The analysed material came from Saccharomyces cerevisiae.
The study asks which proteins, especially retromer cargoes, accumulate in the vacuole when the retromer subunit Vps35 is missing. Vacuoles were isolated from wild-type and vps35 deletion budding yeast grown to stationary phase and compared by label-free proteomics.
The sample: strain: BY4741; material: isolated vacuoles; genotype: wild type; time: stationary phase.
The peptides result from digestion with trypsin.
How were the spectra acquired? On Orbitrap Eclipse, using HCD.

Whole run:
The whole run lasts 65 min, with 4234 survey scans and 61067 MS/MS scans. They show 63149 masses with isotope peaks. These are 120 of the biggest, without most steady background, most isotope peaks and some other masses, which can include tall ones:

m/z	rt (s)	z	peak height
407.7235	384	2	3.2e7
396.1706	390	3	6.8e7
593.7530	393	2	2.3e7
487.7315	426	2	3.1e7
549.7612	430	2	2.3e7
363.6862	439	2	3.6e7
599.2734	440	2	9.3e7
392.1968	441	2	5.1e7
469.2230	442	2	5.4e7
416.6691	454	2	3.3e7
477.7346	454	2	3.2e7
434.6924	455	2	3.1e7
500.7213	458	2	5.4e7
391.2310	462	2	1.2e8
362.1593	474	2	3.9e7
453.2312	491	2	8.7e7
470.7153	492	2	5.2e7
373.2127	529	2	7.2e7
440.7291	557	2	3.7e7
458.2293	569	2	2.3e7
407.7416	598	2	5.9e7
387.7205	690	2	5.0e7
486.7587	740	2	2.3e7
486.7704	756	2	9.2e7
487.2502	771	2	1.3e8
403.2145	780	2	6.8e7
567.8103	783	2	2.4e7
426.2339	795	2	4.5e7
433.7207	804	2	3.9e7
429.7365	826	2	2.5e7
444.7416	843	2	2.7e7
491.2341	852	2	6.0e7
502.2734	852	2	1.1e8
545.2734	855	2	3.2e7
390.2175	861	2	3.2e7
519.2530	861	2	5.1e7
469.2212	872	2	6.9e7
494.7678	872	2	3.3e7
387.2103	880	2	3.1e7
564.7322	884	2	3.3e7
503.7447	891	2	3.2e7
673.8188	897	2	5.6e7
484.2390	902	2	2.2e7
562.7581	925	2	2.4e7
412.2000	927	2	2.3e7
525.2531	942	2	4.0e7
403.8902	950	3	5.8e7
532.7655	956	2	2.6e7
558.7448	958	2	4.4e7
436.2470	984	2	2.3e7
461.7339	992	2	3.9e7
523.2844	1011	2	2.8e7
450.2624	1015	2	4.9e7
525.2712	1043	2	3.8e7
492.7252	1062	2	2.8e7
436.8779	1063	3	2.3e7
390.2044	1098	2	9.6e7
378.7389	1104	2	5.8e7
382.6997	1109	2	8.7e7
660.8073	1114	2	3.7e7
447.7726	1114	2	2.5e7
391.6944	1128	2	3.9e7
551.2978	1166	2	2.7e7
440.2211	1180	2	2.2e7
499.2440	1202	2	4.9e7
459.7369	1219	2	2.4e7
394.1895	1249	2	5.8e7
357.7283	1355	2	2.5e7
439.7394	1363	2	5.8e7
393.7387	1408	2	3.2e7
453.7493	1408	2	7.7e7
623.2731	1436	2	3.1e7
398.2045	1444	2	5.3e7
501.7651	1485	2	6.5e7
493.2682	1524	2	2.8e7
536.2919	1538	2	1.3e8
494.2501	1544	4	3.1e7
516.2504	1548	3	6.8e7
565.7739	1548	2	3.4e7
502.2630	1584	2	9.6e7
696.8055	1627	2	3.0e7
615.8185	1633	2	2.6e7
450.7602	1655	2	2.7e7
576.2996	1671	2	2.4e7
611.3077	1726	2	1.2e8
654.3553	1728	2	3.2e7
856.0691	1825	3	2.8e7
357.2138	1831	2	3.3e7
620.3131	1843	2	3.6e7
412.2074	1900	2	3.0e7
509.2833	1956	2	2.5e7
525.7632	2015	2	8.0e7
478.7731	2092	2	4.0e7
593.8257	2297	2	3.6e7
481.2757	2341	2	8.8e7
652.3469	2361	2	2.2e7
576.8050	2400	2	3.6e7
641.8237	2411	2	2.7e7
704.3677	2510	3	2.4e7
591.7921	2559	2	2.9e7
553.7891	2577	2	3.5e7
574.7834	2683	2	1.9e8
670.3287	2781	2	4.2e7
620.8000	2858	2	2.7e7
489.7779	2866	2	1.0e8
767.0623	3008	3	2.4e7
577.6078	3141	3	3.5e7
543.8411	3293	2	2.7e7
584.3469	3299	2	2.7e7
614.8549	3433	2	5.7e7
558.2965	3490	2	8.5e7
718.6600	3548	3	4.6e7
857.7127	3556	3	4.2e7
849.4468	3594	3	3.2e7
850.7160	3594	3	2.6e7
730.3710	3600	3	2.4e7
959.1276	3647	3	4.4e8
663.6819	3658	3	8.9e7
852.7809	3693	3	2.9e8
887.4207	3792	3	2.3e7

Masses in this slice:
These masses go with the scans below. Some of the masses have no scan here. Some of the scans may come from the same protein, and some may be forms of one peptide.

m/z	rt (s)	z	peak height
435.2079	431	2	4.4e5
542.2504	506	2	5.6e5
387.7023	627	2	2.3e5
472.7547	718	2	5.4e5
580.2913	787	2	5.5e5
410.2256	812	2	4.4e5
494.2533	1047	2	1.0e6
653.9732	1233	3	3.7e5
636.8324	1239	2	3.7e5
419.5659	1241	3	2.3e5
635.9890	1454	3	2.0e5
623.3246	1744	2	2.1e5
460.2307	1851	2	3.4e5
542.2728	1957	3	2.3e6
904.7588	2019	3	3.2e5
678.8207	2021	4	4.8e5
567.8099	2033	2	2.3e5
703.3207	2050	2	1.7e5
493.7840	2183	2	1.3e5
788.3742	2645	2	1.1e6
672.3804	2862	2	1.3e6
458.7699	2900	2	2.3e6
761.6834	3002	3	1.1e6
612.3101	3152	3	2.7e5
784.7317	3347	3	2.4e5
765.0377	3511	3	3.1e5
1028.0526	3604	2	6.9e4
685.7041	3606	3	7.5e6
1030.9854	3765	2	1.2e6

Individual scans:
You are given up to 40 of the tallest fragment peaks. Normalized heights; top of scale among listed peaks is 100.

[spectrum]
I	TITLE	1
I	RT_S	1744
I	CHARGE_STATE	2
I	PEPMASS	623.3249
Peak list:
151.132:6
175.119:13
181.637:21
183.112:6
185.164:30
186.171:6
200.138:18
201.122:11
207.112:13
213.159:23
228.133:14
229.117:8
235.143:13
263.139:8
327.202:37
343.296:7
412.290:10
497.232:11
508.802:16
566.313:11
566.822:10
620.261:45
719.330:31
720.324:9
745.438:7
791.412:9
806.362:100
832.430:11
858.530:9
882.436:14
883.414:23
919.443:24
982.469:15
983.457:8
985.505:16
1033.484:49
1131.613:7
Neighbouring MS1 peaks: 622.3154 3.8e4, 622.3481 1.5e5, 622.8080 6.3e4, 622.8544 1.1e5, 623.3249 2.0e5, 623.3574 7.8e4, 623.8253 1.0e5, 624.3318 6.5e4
ID: VLNISVGESGDR (0.99)
From: Large ribosomal subunit protein uL5A (RPL11A, P0C0W9) (or a close relative)
Annotation: y1 = 175.119; int IS-H2O = 183.112; a2 = 185.164; int LN-CO = 200.138; int IS = 201.122; b2 = 213.159; int LN = 228.133; b3 = 327.202; y6 = 620.261; y7 = 719.330; y8 = 806.362; y9 = 919.443; y10 = 1033.484

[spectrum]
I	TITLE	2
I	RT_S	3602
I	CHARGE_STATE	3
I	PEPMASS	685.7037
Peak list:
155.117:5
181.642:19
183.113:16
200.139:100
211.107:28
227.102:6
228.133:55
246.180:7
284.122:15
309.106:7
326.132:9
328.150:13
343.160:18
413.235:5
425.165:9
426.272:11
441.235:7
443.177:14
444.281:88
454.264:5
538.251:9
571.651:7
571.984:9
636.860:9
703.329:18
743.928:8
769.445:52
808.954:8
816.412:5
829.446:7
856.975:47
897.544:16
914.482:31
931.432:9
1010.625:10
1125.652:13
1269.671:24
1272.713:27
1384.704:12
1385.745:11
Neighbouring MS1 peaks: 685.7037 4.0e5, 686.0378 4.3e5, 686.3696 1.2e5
ID: NLDPETIFDLKPLDPTVK (0.99)
From: NADPH--cytochrome P450 reductase (NCP1, P16603)
Annotation: a2 = 200.139; b2-NH3 = 211.107; int PE = 227.102; b2 = 228.133; y2 = 246.180; b3-NH3 = 326.132; int PET = 328.150; b3 = 343.160; y4-H2O = 426.272; int PETI = 441.235; int DPET = 443.177; y4 = 444.281; int DLKP = 454.264; y15 3+ = 571.651; y15 3+ 13C = 571.984; y11 2+ = 636.860; int PETIFD = 703.329; y13 2+ = 743.928; y7 = 769.445; y15 2+ = 856.975; y8 = 897.544; y16 2+ = 914.482; y9 = 1010.625; y10 = 1125.652; y11 = 1272.713

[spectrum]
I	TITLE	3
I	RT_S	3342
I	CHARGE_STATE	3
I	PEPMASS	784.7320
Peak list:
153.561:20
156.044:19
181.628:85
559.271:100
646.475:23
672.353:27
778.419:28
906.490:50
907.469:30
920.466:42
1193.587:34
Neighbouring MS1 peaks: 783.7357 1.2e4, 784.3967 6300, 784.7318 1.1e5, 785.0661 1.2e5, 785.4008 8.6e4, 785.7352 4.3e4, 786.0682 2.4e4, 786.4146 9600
ID: VLELHWQPGVDSATFIPADEK (0.90)
From: Protein SSD1 (SSD1, P24276)
Annotation: y5 = 559.271; y6 = 672.353; b6 = 778.419; b7 = 906.490; y8 = 920.466; y11 = 1193.587

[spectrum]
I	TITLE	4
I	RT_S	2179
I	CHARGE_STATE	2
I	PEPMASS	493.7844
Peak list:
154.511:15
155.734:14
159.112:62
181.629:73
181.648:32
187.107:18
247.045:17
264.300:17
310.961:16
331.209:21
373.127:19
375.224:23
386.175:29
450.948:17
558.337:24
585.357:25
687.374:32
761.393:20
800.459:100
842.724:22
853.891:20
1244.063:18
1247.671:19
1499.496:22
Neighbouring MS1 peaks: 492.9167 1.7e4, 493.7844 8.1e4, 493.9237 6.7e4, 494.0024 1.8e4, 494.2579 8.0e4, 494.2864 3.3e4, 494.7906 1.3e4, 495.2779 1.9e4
ID: SVLSTHSKK (0.45)
From: Cell division control protein 1 (CDC1, P40986), if the peptide is right
Annotation: a2 = 159.112; b2 = 187.107; y6 = 687.374; y7 = 800.459

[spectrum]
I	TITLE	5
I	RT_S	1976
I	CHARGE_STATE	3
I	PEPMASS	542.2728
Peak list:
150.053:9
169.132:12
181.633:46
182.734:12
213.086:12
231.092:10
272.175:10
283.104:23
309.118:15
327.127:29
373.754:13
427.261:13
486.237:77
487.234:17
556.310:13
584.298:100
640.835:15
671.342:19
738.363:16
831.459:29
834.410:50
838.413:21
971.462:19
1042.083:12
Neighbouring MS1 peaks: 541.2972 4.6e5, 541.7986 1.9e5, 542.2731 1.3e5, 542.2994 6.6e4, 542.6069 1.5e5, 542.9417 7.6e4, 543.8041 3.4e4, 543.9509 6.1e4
ID: ETNLPVHYDLNGPR (0.99)
From: NADPH--cytochrome P450 reductase (NCP1, P16603)
Annotation: b2-H2O = 213.086; y2 = 272.175; b3-H2O = 327.127; y8 2+ = 486.237; y5 = 556.310; y10 2+ = 584.298; y11 2+ = 640.835; y6 = 671.342; y7 = 834.410; y8 = 971.462

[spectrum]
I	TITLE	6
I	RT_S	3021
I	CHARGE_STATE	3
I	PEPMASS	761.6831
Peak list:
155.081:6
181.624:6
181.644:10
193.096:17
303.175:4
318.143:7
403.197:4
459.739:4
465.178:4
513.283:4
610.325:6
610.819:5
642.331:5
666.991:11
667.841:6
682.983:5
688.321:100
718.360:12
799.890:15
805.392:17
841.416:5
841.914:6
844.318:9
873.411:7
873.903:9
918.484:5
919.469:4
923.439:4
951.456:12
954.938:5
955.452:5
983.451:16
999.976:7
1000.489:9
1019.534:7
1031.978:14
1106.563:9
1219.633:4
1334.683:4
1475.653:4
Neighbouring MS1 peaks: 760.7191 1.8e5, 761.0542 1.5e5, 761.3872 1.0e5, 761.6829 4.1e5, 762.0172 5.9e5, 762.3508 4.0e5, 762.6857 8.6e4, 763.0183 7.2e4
ID: no reliable match

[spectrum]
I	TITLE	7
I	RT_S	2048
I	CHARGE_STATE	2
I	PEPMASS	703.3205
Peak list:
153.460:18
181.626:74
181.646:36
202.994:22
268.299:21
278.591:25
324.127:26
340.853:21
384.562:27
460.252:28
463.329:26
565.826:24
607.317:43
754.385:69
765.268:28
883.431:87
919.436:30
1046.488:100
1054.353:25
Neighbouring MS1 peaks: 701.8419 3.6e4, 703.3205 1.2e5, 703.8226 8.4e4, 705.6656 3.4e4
ID: GNSTYEFFNGAAK (0.90)
From: NADPH--cytochrome P450 reductase (NCP1, P16603)
Annotation: y5 = 460.252; y6 = 607.317; y7 = 754.385; y8 = 883.431; y9 = 1046.488

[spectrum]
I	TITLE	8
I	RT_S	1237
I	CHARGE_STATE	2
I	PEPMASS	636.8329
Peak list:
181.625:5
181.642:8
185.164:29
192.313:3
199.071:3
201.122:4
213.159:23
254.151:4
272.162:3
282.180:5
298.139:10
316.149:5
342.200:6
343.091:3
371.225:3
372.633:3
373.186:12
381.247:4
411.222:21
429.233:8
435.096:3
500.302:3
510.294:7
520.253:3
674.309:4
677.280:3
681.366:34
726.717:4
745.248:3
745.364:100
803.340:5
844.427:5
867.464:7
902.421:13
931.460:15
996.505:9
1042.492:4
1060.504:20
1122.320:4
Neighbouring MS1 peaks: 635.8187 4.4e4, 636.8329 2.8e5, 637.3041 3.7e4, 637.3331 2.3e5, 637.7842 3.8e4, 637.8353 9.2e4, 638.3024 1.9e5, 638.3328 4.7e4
ID: LVESVPQM(ox)TPR (0.99)
From: NADPH--cytochrome P450 reductase (NCP1, P16603)
Annotation: a2 = 185.164; b2 = 213.159; y5-NH3 2+ = 316.149; b3 = 342.200; y6 2+ = 373.186; b4-H2O = 411.222; b4 = 429.233; b5-H2O = 510.294; y4 = 520.253; y6-CH4SO = 681.366; y6 = 745.364; y7 = 844.427; y8-CH4SO = 867.464; y8 = 931.460; y9-CH4SO = 996.505; y9-H2O = 1042.492; y9 = 1060.504

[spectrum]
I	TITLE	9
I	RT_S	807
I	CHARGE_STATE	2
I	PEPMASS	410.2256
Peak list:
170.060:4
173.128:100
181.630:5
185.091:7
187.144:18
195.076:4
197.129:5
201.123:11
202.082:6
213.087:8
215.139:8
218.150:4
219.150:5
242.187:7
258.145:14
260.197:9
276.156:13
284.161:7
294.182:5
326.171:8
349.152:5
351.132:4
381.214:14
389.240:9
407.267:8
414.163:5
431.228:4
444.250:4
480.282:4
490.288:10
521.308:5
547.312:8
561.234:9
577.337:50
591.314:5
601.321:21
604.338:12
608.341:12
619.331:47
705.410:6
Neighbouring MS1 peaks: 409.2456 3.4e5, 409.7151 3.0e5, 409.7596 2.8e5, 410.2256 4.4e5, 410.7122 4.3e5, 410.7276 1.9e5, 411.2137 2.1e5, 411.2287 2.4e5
ID: SIETLEK (0.90)
From: Vacuolar protein sorting-associated protein 38 (VPS38, Q05919) (or a close relative)
Annotation: a2 = 173.128; int TL-CO = 187.144; int TL-H2O = 197.129; b2 = 201.123; int TL = 215.139; y2-H2O = 258.145; y2 = 276.156; y3 = 389.240; y4 = 490.288; y5-H2O = 601.321; y5 = 619.331

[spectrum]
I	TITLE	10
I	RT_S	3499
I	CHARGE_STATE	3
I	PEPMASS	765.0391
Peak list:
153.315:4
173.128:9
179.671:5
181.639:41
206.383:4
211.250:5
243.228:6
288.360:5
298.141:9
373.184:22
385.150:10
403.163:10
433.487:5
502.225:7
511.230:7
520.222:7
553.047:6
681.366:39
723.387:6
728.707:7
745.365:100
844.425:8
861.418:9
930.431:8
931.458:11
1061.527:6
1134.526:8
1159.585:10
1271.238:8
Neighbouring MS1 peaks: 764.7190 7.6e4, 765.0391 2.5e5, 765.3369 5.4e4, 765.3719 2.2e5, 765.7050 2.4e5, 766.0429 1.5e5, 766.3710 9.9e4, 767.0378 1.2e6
Compared with scan 8, this peptide measures about 1020.44 Da heavier. Recurring here: scan 8's y6, y6 2+, y7 and y8.
ID: WDTVPM(ox)QFLVESVPQM(ox)TPR (0.90)
From: NADPH--cytochrome P450 reductase (NCP1, P16603)
Annotation: y6 2+ = 373.184; b3-H2O = 385.150; b3 = 403.163; b4 = 502.225; int PM(ox)QF = 520.222; y6-CH4SO = 681.366; y6 = 745.365; y7 = 844.425; y8 = 931.458; b9 = 1134.526; y10 = 1159.585

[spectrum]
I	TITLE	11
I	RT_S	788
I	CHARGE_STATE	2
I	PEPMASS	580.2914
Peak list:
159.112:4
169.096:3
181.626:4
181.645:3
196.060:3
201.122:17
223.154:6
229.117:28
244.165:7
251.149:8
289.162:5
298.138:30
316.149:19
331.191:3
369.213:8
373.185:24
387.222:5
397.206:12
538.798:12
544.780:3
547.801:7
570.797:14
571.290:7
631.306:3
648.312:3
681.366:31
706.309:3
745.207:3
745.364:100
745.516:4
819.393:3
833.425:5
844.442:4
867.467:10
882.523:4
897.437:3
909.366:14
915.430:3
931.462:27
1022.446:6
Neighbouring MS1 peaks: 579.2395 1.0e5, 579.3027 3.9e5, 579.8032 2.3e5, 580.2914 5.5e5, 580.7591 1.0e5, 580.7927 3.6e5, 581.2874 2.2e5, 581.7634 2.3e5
Against scan 8, the neutral mass is about 113.08 Da lighter. Recurring here: that scan's y6, y6 2+ and y8. Shifted by that mass: that scan's b3 to 229.117 (b2 here), b4 to 316.149 (b3 here).
ID: VESVPQM(ox)TPR (0.80)
From: NADPH--cytochrome P450 reductase (NCP1, P16603), if the peptide is right
Annotation: a2 = 201.122; b2 = 229.117; b3-H2O = 298.138; b3 = 316.149; y6 2+ = 373.185; b4-H2O = 397.206; parent-H2O 2+ = 571.290; y5 = 648.312; y6-CH4SO = 681.366; y6 = 745.364; y8-CH4SO = 867.467; y8 = 931.462

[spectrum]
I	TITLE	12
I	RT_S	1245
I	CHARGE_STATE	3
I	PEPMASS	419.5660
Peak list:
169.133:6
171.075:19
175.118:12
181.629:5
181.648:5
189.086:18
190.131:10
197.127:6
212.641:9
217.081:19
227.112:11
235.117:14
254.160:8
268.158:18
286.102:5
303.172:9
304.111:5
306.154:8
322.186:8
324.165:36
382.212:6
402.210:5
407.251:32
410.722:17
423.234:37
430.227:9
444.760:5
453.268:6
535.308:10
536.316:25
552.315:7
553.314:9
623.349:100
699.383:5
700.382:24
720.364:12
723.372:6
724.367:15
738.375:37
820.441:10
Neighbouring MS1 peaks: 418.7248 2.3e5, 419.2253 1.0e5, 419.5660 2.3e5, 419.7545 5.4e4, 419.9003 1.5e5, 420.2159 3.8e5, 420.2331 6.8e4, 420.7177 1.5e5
ID: RLHQLDGIPHA (0.99)
From: Uncharacterized protein YBR126W-A (YBR126W-A, Q8TGU7)
Annotation: y2 = 227.112; b4 2+ = 268.158; y3-H2O = 306.154; y3 = 324.165; b6 2+ = 382.212; b7-NH3 2+ = 402.210; b3 = 407.251; b7 2+ = 410.722; b4 = 535.308; b7 = 820.441

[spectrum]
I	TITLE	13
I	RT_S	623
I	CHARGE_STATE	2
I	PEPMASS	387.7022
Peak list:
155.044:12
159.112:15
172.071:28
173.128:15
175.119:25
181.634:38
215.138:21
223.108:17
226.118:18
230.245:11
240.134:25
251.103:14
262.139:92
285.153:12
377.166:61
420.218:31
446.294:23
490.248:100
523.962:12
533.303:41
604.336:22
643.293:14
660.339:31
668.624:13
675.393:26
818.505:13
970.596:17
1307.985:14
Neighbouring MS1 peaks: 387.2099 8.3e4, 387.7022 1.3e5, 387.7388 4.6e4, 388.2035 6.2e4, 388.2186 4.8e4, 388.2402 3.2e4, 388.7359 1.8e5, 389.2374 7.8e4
ID: NGIIDDK (0.95)
From: Vacuolar protein sorting-associated protein 38 (VPS38, Q05919)
Annotation: b2-NH3 = 155.044; b2 = 172.071; y2 = 262.139; b3 = 285.153; y3 = 377.166; y4 = 490.248

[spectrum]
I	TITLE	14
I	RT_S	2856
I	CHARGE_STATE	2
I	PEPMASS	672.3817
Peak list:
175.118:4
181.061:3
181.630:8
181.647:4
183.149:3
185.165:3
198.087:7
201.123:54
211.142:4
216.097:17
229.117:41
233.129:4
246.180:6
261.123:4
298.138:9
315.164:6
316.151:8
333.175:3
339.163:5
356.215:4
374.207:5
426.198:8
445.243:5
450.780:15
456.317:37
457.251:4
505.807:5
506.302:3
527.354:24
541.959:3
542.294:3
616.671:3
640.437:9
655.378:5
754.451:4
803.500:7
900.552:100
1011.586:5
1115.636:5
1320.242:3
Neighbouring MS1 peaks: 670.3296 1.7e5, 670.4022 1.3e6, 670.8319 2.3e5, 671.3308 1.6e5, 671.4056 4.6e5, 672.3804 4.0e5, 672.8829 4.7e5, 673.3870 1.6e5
ID: DLSQPYIAPIVK (0.99)
From: NADPH--cytochrome P450 reductase (NCP1, P16603)
Annotation: int PI-CO = 183.149; int SQ-H2O = 198.087; a2 = 201.123; int PI = 211.142; int SQ = 216.097; b2 = 229.117; int PY-CO = 233.129; y2 = 246.180; int PY = 261.123; b3-H2O = 298.138; b3 = 316.151; int PYI = 374.207; b4-H2O = 426.198; int PYIA = 445.243; y8 2+ = 450.780; y4 = 456.317; y5 = 527.354; int PYIAP = 542.294; y6 = 640.437; int PYIAPI = 655.378; y7 = 803.500; y8 = 900.552; y9-NH3 = 1011.586; y10 = 1115.636

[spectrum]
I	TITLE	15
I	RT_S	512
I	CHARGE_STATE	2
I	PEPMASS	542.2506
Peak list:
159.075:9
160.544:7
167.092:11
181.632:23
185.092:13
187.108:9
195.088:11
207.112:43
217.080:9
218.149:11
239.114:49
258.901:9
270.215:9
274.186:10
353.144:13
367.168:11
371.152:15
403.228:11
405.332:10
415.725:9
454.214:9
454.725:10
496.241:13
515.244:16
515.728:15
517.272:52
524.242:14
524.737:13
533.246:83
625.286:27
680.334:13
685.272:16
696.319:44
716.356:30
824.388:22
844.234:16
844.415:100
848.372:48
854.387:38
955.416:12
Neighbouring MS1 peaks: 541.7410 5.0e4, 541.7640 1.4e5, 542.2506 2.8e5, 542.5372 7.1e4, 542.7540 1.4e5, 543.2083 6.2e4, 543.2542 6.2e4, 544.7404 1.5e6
ID: QTGTAEDYAK (0.99)
From: NADPH--cytochrome P450 reductase (NCP1, P16603)
Annotation: y2 = 218.149; b4-NH3 = 371.152; y4 = 496.241; parent-H2O 2+ = 533.246; y5 = 625.286; b7-H2O = 685.272; y6 = 696.319; y8 = 854.387

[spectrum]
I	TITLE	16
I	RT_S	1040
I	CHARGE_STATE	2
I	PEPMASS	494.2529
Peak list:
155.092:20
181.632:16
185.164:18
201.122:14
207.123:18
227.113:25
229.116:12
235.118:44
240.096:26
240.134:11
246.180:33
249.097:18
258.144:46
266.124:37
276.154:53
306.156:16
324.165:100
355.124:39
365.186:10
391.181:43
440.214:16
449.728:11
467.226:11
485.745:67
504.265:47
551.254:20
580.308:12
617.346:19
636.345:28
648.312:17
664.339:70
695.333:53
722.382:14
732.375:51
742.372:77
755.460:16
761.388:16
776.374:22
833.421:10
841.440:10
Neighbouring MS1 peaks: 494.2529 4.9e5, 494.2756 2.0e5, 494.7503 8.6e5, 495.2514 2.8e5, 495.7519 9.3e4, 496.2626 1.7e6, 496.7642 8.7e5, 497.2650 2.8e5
Compared with scan 12, this peptide measures about 269.18 Da lighter. The peaks in common include that scan's y2 and y3. Shifted by that mass: scan 12's b4 to 266.124 (b2 here), b7 to 551.254 (b5 here).
ID: HQLDGIPHA (0.99)
From: Uncharacterized protein YBR126W-A (YBR126W-A, Q8TGU7)
Annotation: y2 = 227.113; b2-NH3 = 249.097; b2 = 266.124; y3-H2O = 306.156; y3 = 324.165; b8 2+ = 449.728; b5 = 551.254; a6 = 636.345; b6 = 664.339; y7 = 722.382; b7 = 761.388

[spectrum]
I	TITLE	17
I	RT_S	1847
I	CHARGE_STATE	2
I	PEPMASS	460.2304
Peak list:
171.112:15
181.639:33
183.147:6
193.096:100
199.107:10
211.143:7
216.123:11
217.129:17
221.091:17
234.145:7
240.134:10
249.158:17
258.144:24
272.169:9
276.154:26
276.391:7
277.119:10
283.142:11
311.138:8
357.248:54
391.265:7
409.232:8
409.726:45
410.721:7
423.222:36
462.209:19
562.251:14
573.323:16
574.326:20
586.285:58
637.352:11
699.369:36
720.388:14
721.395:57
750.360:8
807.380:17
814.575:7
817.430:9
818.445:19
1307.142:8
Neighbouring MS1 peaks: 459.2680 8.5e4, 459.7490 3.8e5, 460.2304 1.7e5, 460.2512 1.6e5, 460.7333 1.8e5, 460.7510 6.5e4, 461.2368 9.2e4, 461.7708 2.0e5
ID: GYIYFEK (0.98)
From: Vacuolar protein sorting-associated protein 38 (VPS38, Q05919)
Annotation: a2 = 193.096; b2 = 221.091; y2-H2O = 258.144; y2 = 276.154; y3 = 423.222; y4 = 586.285; y5 = 699.369

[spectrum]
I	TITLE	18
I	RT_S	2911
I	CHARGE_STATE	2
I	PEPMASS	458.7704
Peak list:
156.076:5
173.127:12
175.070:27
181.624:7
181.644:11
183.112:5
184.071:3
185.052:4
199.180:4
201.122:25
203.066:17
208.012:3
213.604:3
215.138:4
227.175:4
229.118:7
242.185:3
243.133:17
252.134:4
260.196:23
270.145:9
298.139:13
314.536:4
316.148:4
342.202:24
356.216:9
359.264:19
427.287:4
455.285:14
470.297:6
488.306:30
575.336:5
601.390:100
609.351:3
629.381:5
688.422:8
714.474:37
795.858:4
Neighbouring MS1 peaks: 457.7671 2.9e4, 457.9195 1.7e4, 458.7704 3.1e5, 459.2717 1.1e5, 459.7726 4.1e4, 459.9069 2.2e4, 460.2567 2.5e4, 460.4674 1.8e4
ID: DSILEVLK (0.99)
From: NADPH--cytochrome P450 reductase (NCP1, P16603)
Annotation: int SI-CO = 173.127; a2 = 175.070; int SI-H2O = 183.112; b2-H2O = 185.052; int IL-CO = 199.180; int SI = 201.122; b2 = 203.066; int LE-CO = 215.138; int IL = 227.175; int EV = 229.118; y2-H2O = 242.185; int LE = 243.133; y2 = 260.196; b3-H2O = 298.139; b3 = 316.148; int LEV = 342.202; int ILE = 356.216; y3 = 359.264; int ILEV = 455.285; y4-H2O = 470.297; y4 = 488.306; y5 = 601.390; y6 = 714.474

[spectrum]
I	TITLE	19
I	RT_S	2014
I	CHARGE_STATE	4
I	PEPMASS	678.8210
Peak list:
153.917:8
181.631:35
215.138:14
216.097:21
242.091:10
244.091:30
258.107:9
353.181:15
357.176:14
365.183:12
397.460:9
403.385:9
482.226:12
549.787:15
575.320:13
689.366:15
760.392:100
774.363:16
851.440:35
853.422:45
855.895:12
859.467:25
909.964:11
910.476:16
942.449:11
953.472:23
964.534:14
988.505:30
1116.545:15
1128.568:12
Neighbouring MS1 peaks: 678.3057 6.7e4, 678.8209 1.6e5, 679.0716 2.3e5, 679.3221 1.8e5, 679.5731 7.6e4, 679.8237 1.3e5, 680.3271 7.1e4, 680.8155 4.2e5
ID: NEITDSM(ox)SLGEPSAHYLPSHQLNR (0.90)
From: NADPH--cytochrome P450 reductase (NCP1, P16603)
Annotation: int IT = 215.138; a2 = 216.097; b2 = 244.091; b3 = 357.176; y13 2+ = 760.392; y7 = 851.440; y15 2+ = 853.422; y16 2+ = 909.964; y17 2+ = 953.472; y8 = 964.534

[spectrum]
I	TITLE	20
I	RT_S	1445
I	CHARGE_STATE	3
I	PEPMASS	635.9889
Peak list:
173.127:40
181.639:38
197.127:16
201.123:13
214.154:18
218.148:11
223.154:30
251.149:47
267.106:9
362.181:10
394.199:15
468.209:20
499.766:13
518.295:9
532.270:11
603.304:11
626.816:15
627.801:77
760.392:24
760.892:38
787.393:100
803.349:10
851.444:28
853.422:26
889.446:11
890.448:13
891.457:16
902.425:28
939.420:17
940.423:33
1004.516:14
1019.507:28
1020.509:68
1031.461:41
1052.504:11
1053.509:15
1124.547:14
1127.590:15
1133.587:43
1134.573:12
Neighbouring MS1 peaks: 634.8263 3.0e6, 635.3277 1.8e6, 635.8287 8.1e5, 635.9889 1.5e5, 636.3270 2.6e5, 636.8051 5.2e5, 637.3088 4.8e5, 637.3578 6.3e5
Against scan 19, this peptide measures about 806.31 Da lighter. Shared peaks include that scan's y7, y13 2+ and y15 2+.
ID: SLGEPSAHYLPSHQLNR (0.70)
From: NADPH--cytochrome P450 reductase (NCP1, P16603), if the peptide is right
Annotation: a2 = 173.127; b2 = 201.123; y13 2+ = 760.392; y13 2+ 13C = 760.892; y7 = 851.444; y15 2+ = 853.422; y9 = 1127.590

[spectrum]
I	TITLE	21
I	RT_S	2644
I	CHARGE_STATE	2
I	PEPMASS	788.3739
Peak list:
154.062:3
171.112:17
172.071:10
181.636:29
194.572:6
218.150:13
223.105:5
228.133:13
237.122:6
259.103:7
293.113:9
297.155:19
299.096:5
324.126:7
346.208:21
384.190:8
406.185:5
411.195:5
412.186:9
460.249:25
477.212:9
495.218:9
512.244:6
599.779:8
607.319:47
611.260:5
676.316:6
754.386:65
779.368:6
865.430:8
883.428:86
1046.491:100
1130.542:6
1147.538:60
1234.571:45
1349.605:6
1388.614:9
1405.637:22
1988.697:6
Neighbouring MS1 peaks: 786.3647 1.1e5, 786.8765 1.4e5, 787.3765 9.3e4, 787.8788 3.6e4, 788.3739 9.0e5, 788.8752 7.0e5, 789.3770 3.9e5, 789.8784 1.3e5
Compared with scan 7, this peptide measures about 170.11 Da heavier. Shared peaks include that scan's y5, y6, y7, y8 and y9.
ID: GLGNSTYEFFNGAAK (0.99)
From: NADPH--cytochrome P450 reductase (NCP1, P16603)
Annotation: b2 = 171.112; int GN = 172.071; y2 = 218.150; b3 = 228.133; int GNS = 259.103; int YE = 293.113; y4 = 346.208; b5-H2O = 411.195; b5-NH3 = 412.186; y5 = 460.249; b6-H2O = 512.244; y6 = 607.319; y7 = 754.386; parent-H2O 2+ = 779.368; y8 = 883.428; y9 = 1046.491; y10 = 1147.538; y11 = 1234.571; y13-NH3 = 1388.614; y13 = 1405.637

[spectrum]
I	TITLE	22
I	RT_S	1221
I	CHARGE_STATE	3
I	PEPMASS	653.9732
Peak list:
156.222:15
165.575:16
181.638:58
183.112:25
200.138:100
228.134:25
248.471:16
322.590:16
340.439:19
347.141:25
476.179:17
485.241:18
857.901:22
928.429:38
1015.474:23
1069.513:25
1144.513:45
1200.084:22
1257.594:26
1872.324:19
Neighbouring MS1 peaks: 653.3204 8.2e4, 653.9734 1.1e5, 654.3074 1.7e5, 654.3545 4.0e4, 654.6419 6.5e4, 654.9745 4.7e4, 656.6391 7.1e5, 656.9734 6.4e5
ID: NIEM(ox)AQLESNDTINHSK (0.90)
From: Vacuolar protein sorting-associated protein 38 (VPS38, Q05919)
Annotation: a2 = 200.138; b2 = 228.134; int EM(ox)AQ = 476.179; y4 = 485.241; y8 = 928.429; y9 = 1015.474; y10 = 1144.513; y11 = 1257.594

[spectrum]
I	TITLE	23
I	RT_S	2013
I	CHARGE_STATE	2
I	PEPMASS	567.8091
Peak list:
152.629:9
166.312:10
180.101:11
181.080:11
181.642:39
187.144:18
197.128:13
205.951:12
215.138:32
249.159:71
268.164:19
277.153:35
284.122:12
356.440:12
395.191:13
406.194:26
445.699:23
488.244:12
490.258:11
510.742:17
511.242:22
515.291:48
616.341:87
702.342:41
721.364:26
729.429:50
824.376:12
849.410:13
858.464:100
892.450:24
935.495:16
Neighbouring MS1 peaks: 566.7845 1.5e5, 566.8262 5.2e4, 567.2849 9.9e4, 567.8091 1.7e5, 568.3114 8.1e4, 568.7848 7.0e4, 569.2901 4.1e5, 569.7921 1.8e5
ID: YLEITGPVSR (0.85)
From: NADPH--cytochrome P450 reductase (NCP1, P16603)
Annotation: int IT-CO = 187.144; int PV = 197.128; int IT = 215.138; a2 = 249.159; b2 = 277.153; b3 = 406.194; y5 = 515.291; y6 = 616.341; y7 = 729.429; y8 = 858.464

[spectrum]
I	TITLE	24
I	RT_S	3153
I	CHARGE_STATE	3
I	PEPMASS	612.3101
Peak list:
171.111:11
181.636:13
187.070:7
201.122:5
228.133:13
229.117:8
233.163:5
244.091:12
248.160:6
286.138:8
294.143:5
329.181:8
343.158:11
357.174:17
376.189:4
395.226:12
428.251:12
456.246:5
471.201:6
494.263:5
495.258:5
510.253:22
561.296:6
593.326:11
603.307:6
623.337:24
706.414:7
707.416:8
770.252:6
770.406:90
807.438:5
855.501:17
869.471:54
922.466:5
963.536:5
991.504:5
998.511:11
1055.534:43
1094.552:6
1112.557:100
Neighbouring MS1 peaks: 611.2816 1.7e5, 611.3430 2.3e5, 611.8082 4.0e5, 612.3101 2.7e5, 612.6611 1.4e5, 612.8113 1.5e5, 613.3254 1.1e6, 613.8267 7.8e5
ID: unknown

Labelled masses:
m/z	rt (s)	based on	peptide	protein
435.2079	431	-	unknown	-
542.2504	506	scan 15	QTGTAEDYAK	NCP1
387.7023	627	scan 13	NGIIDDK	VPS38
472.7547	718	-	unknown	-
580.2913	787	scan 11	VESVPQM(ox)TPR (uncertain)	NCP1, if the peptide is right
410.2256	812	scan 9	SIETLEK	VPS38 (or a close relative)
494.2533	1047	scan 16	HQLDGIPHA	YBR126W-A
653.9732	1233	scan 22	NIEM(ox)AQLESNDTINHSK	VPS38
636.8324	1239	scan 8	LVESVPQM(ox)TPR	NCP1
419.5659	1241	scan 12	RLHQLDGIPHA	YBR126W-A
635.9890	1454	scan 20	SLGEPSAHYLPSHQLNR (uncertain)	NCP1, if the peptide is right
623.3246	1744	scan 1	VLNISVGESGDR	RPL11A (or a close relative)
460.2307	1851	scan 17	GYIYFEK	VPS38
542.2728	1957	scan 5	ETNLPVHYDLNGPR	NCP1
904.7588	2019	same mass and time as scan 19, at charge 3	NEITDSM(ox)SLGEPSAHYLPSHQLNR	NCP1
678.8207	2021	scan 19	NEITDSM(ox)SLGEPSAHYLPSHQLNR	NCP1
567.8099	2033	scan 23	YLEITGPVSR	NCP1
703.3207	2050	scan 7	GNSTYEFFNGAAK	NCP1
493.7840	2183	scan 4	SVLSTHSKK (only a guess)	CDC1, if the peptide is right
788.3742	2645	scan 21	GLGNSTYEFFNGAAK	NCP1
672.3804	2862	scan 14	DLSQPYIAPIVK	NCP1
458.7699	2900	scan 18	DSILEVLK	NCP1
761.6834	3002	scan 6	unknown	-
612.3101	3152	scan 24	unknown	-
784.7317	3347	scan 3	VLELHWQPGVDSATFIPADEK	SSD1
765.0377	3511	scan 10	WDTVPM(ox)QFLVESVPQM(ox)TPR	NCP1
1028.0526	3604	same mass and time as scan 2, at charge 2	NLDPETIFDLKPLDPTVK	NCP1
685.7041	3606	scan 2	NLDPETIFDLKPLDPTVK	NCP1
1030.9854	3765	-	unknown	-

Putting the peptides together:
- Scans 2, 5, 7, 8, 10, 14, 15, 18, 19, 21 and 23: 11 peptides of NADPH--cytochrome P450 reductase (NCP1, P16603). These scans cover residues 68-77, 151-165, 201-208, 230-253, 264-275, 326-343, 359-368, 421-439 and 496-509 of its 691 residues. Scans 11 and 20 may belong here too.
- Scans 9, 13, 17 and 22: 4 peptides of Vacuolar protein sorting-associated protein 38 (VPS38, Q05919). These scans cover residues 104-110, 229-235, 246-262 and 318-324 of its 439 residues. 1 of the peptides could also come from a close relative.
- Scans 12 and 16: 2 peptides of Uncharacterized protein YBR126W-A (YBR126W-A, Q8TGU7). These scans cover residues 58-68 of its 68 residues.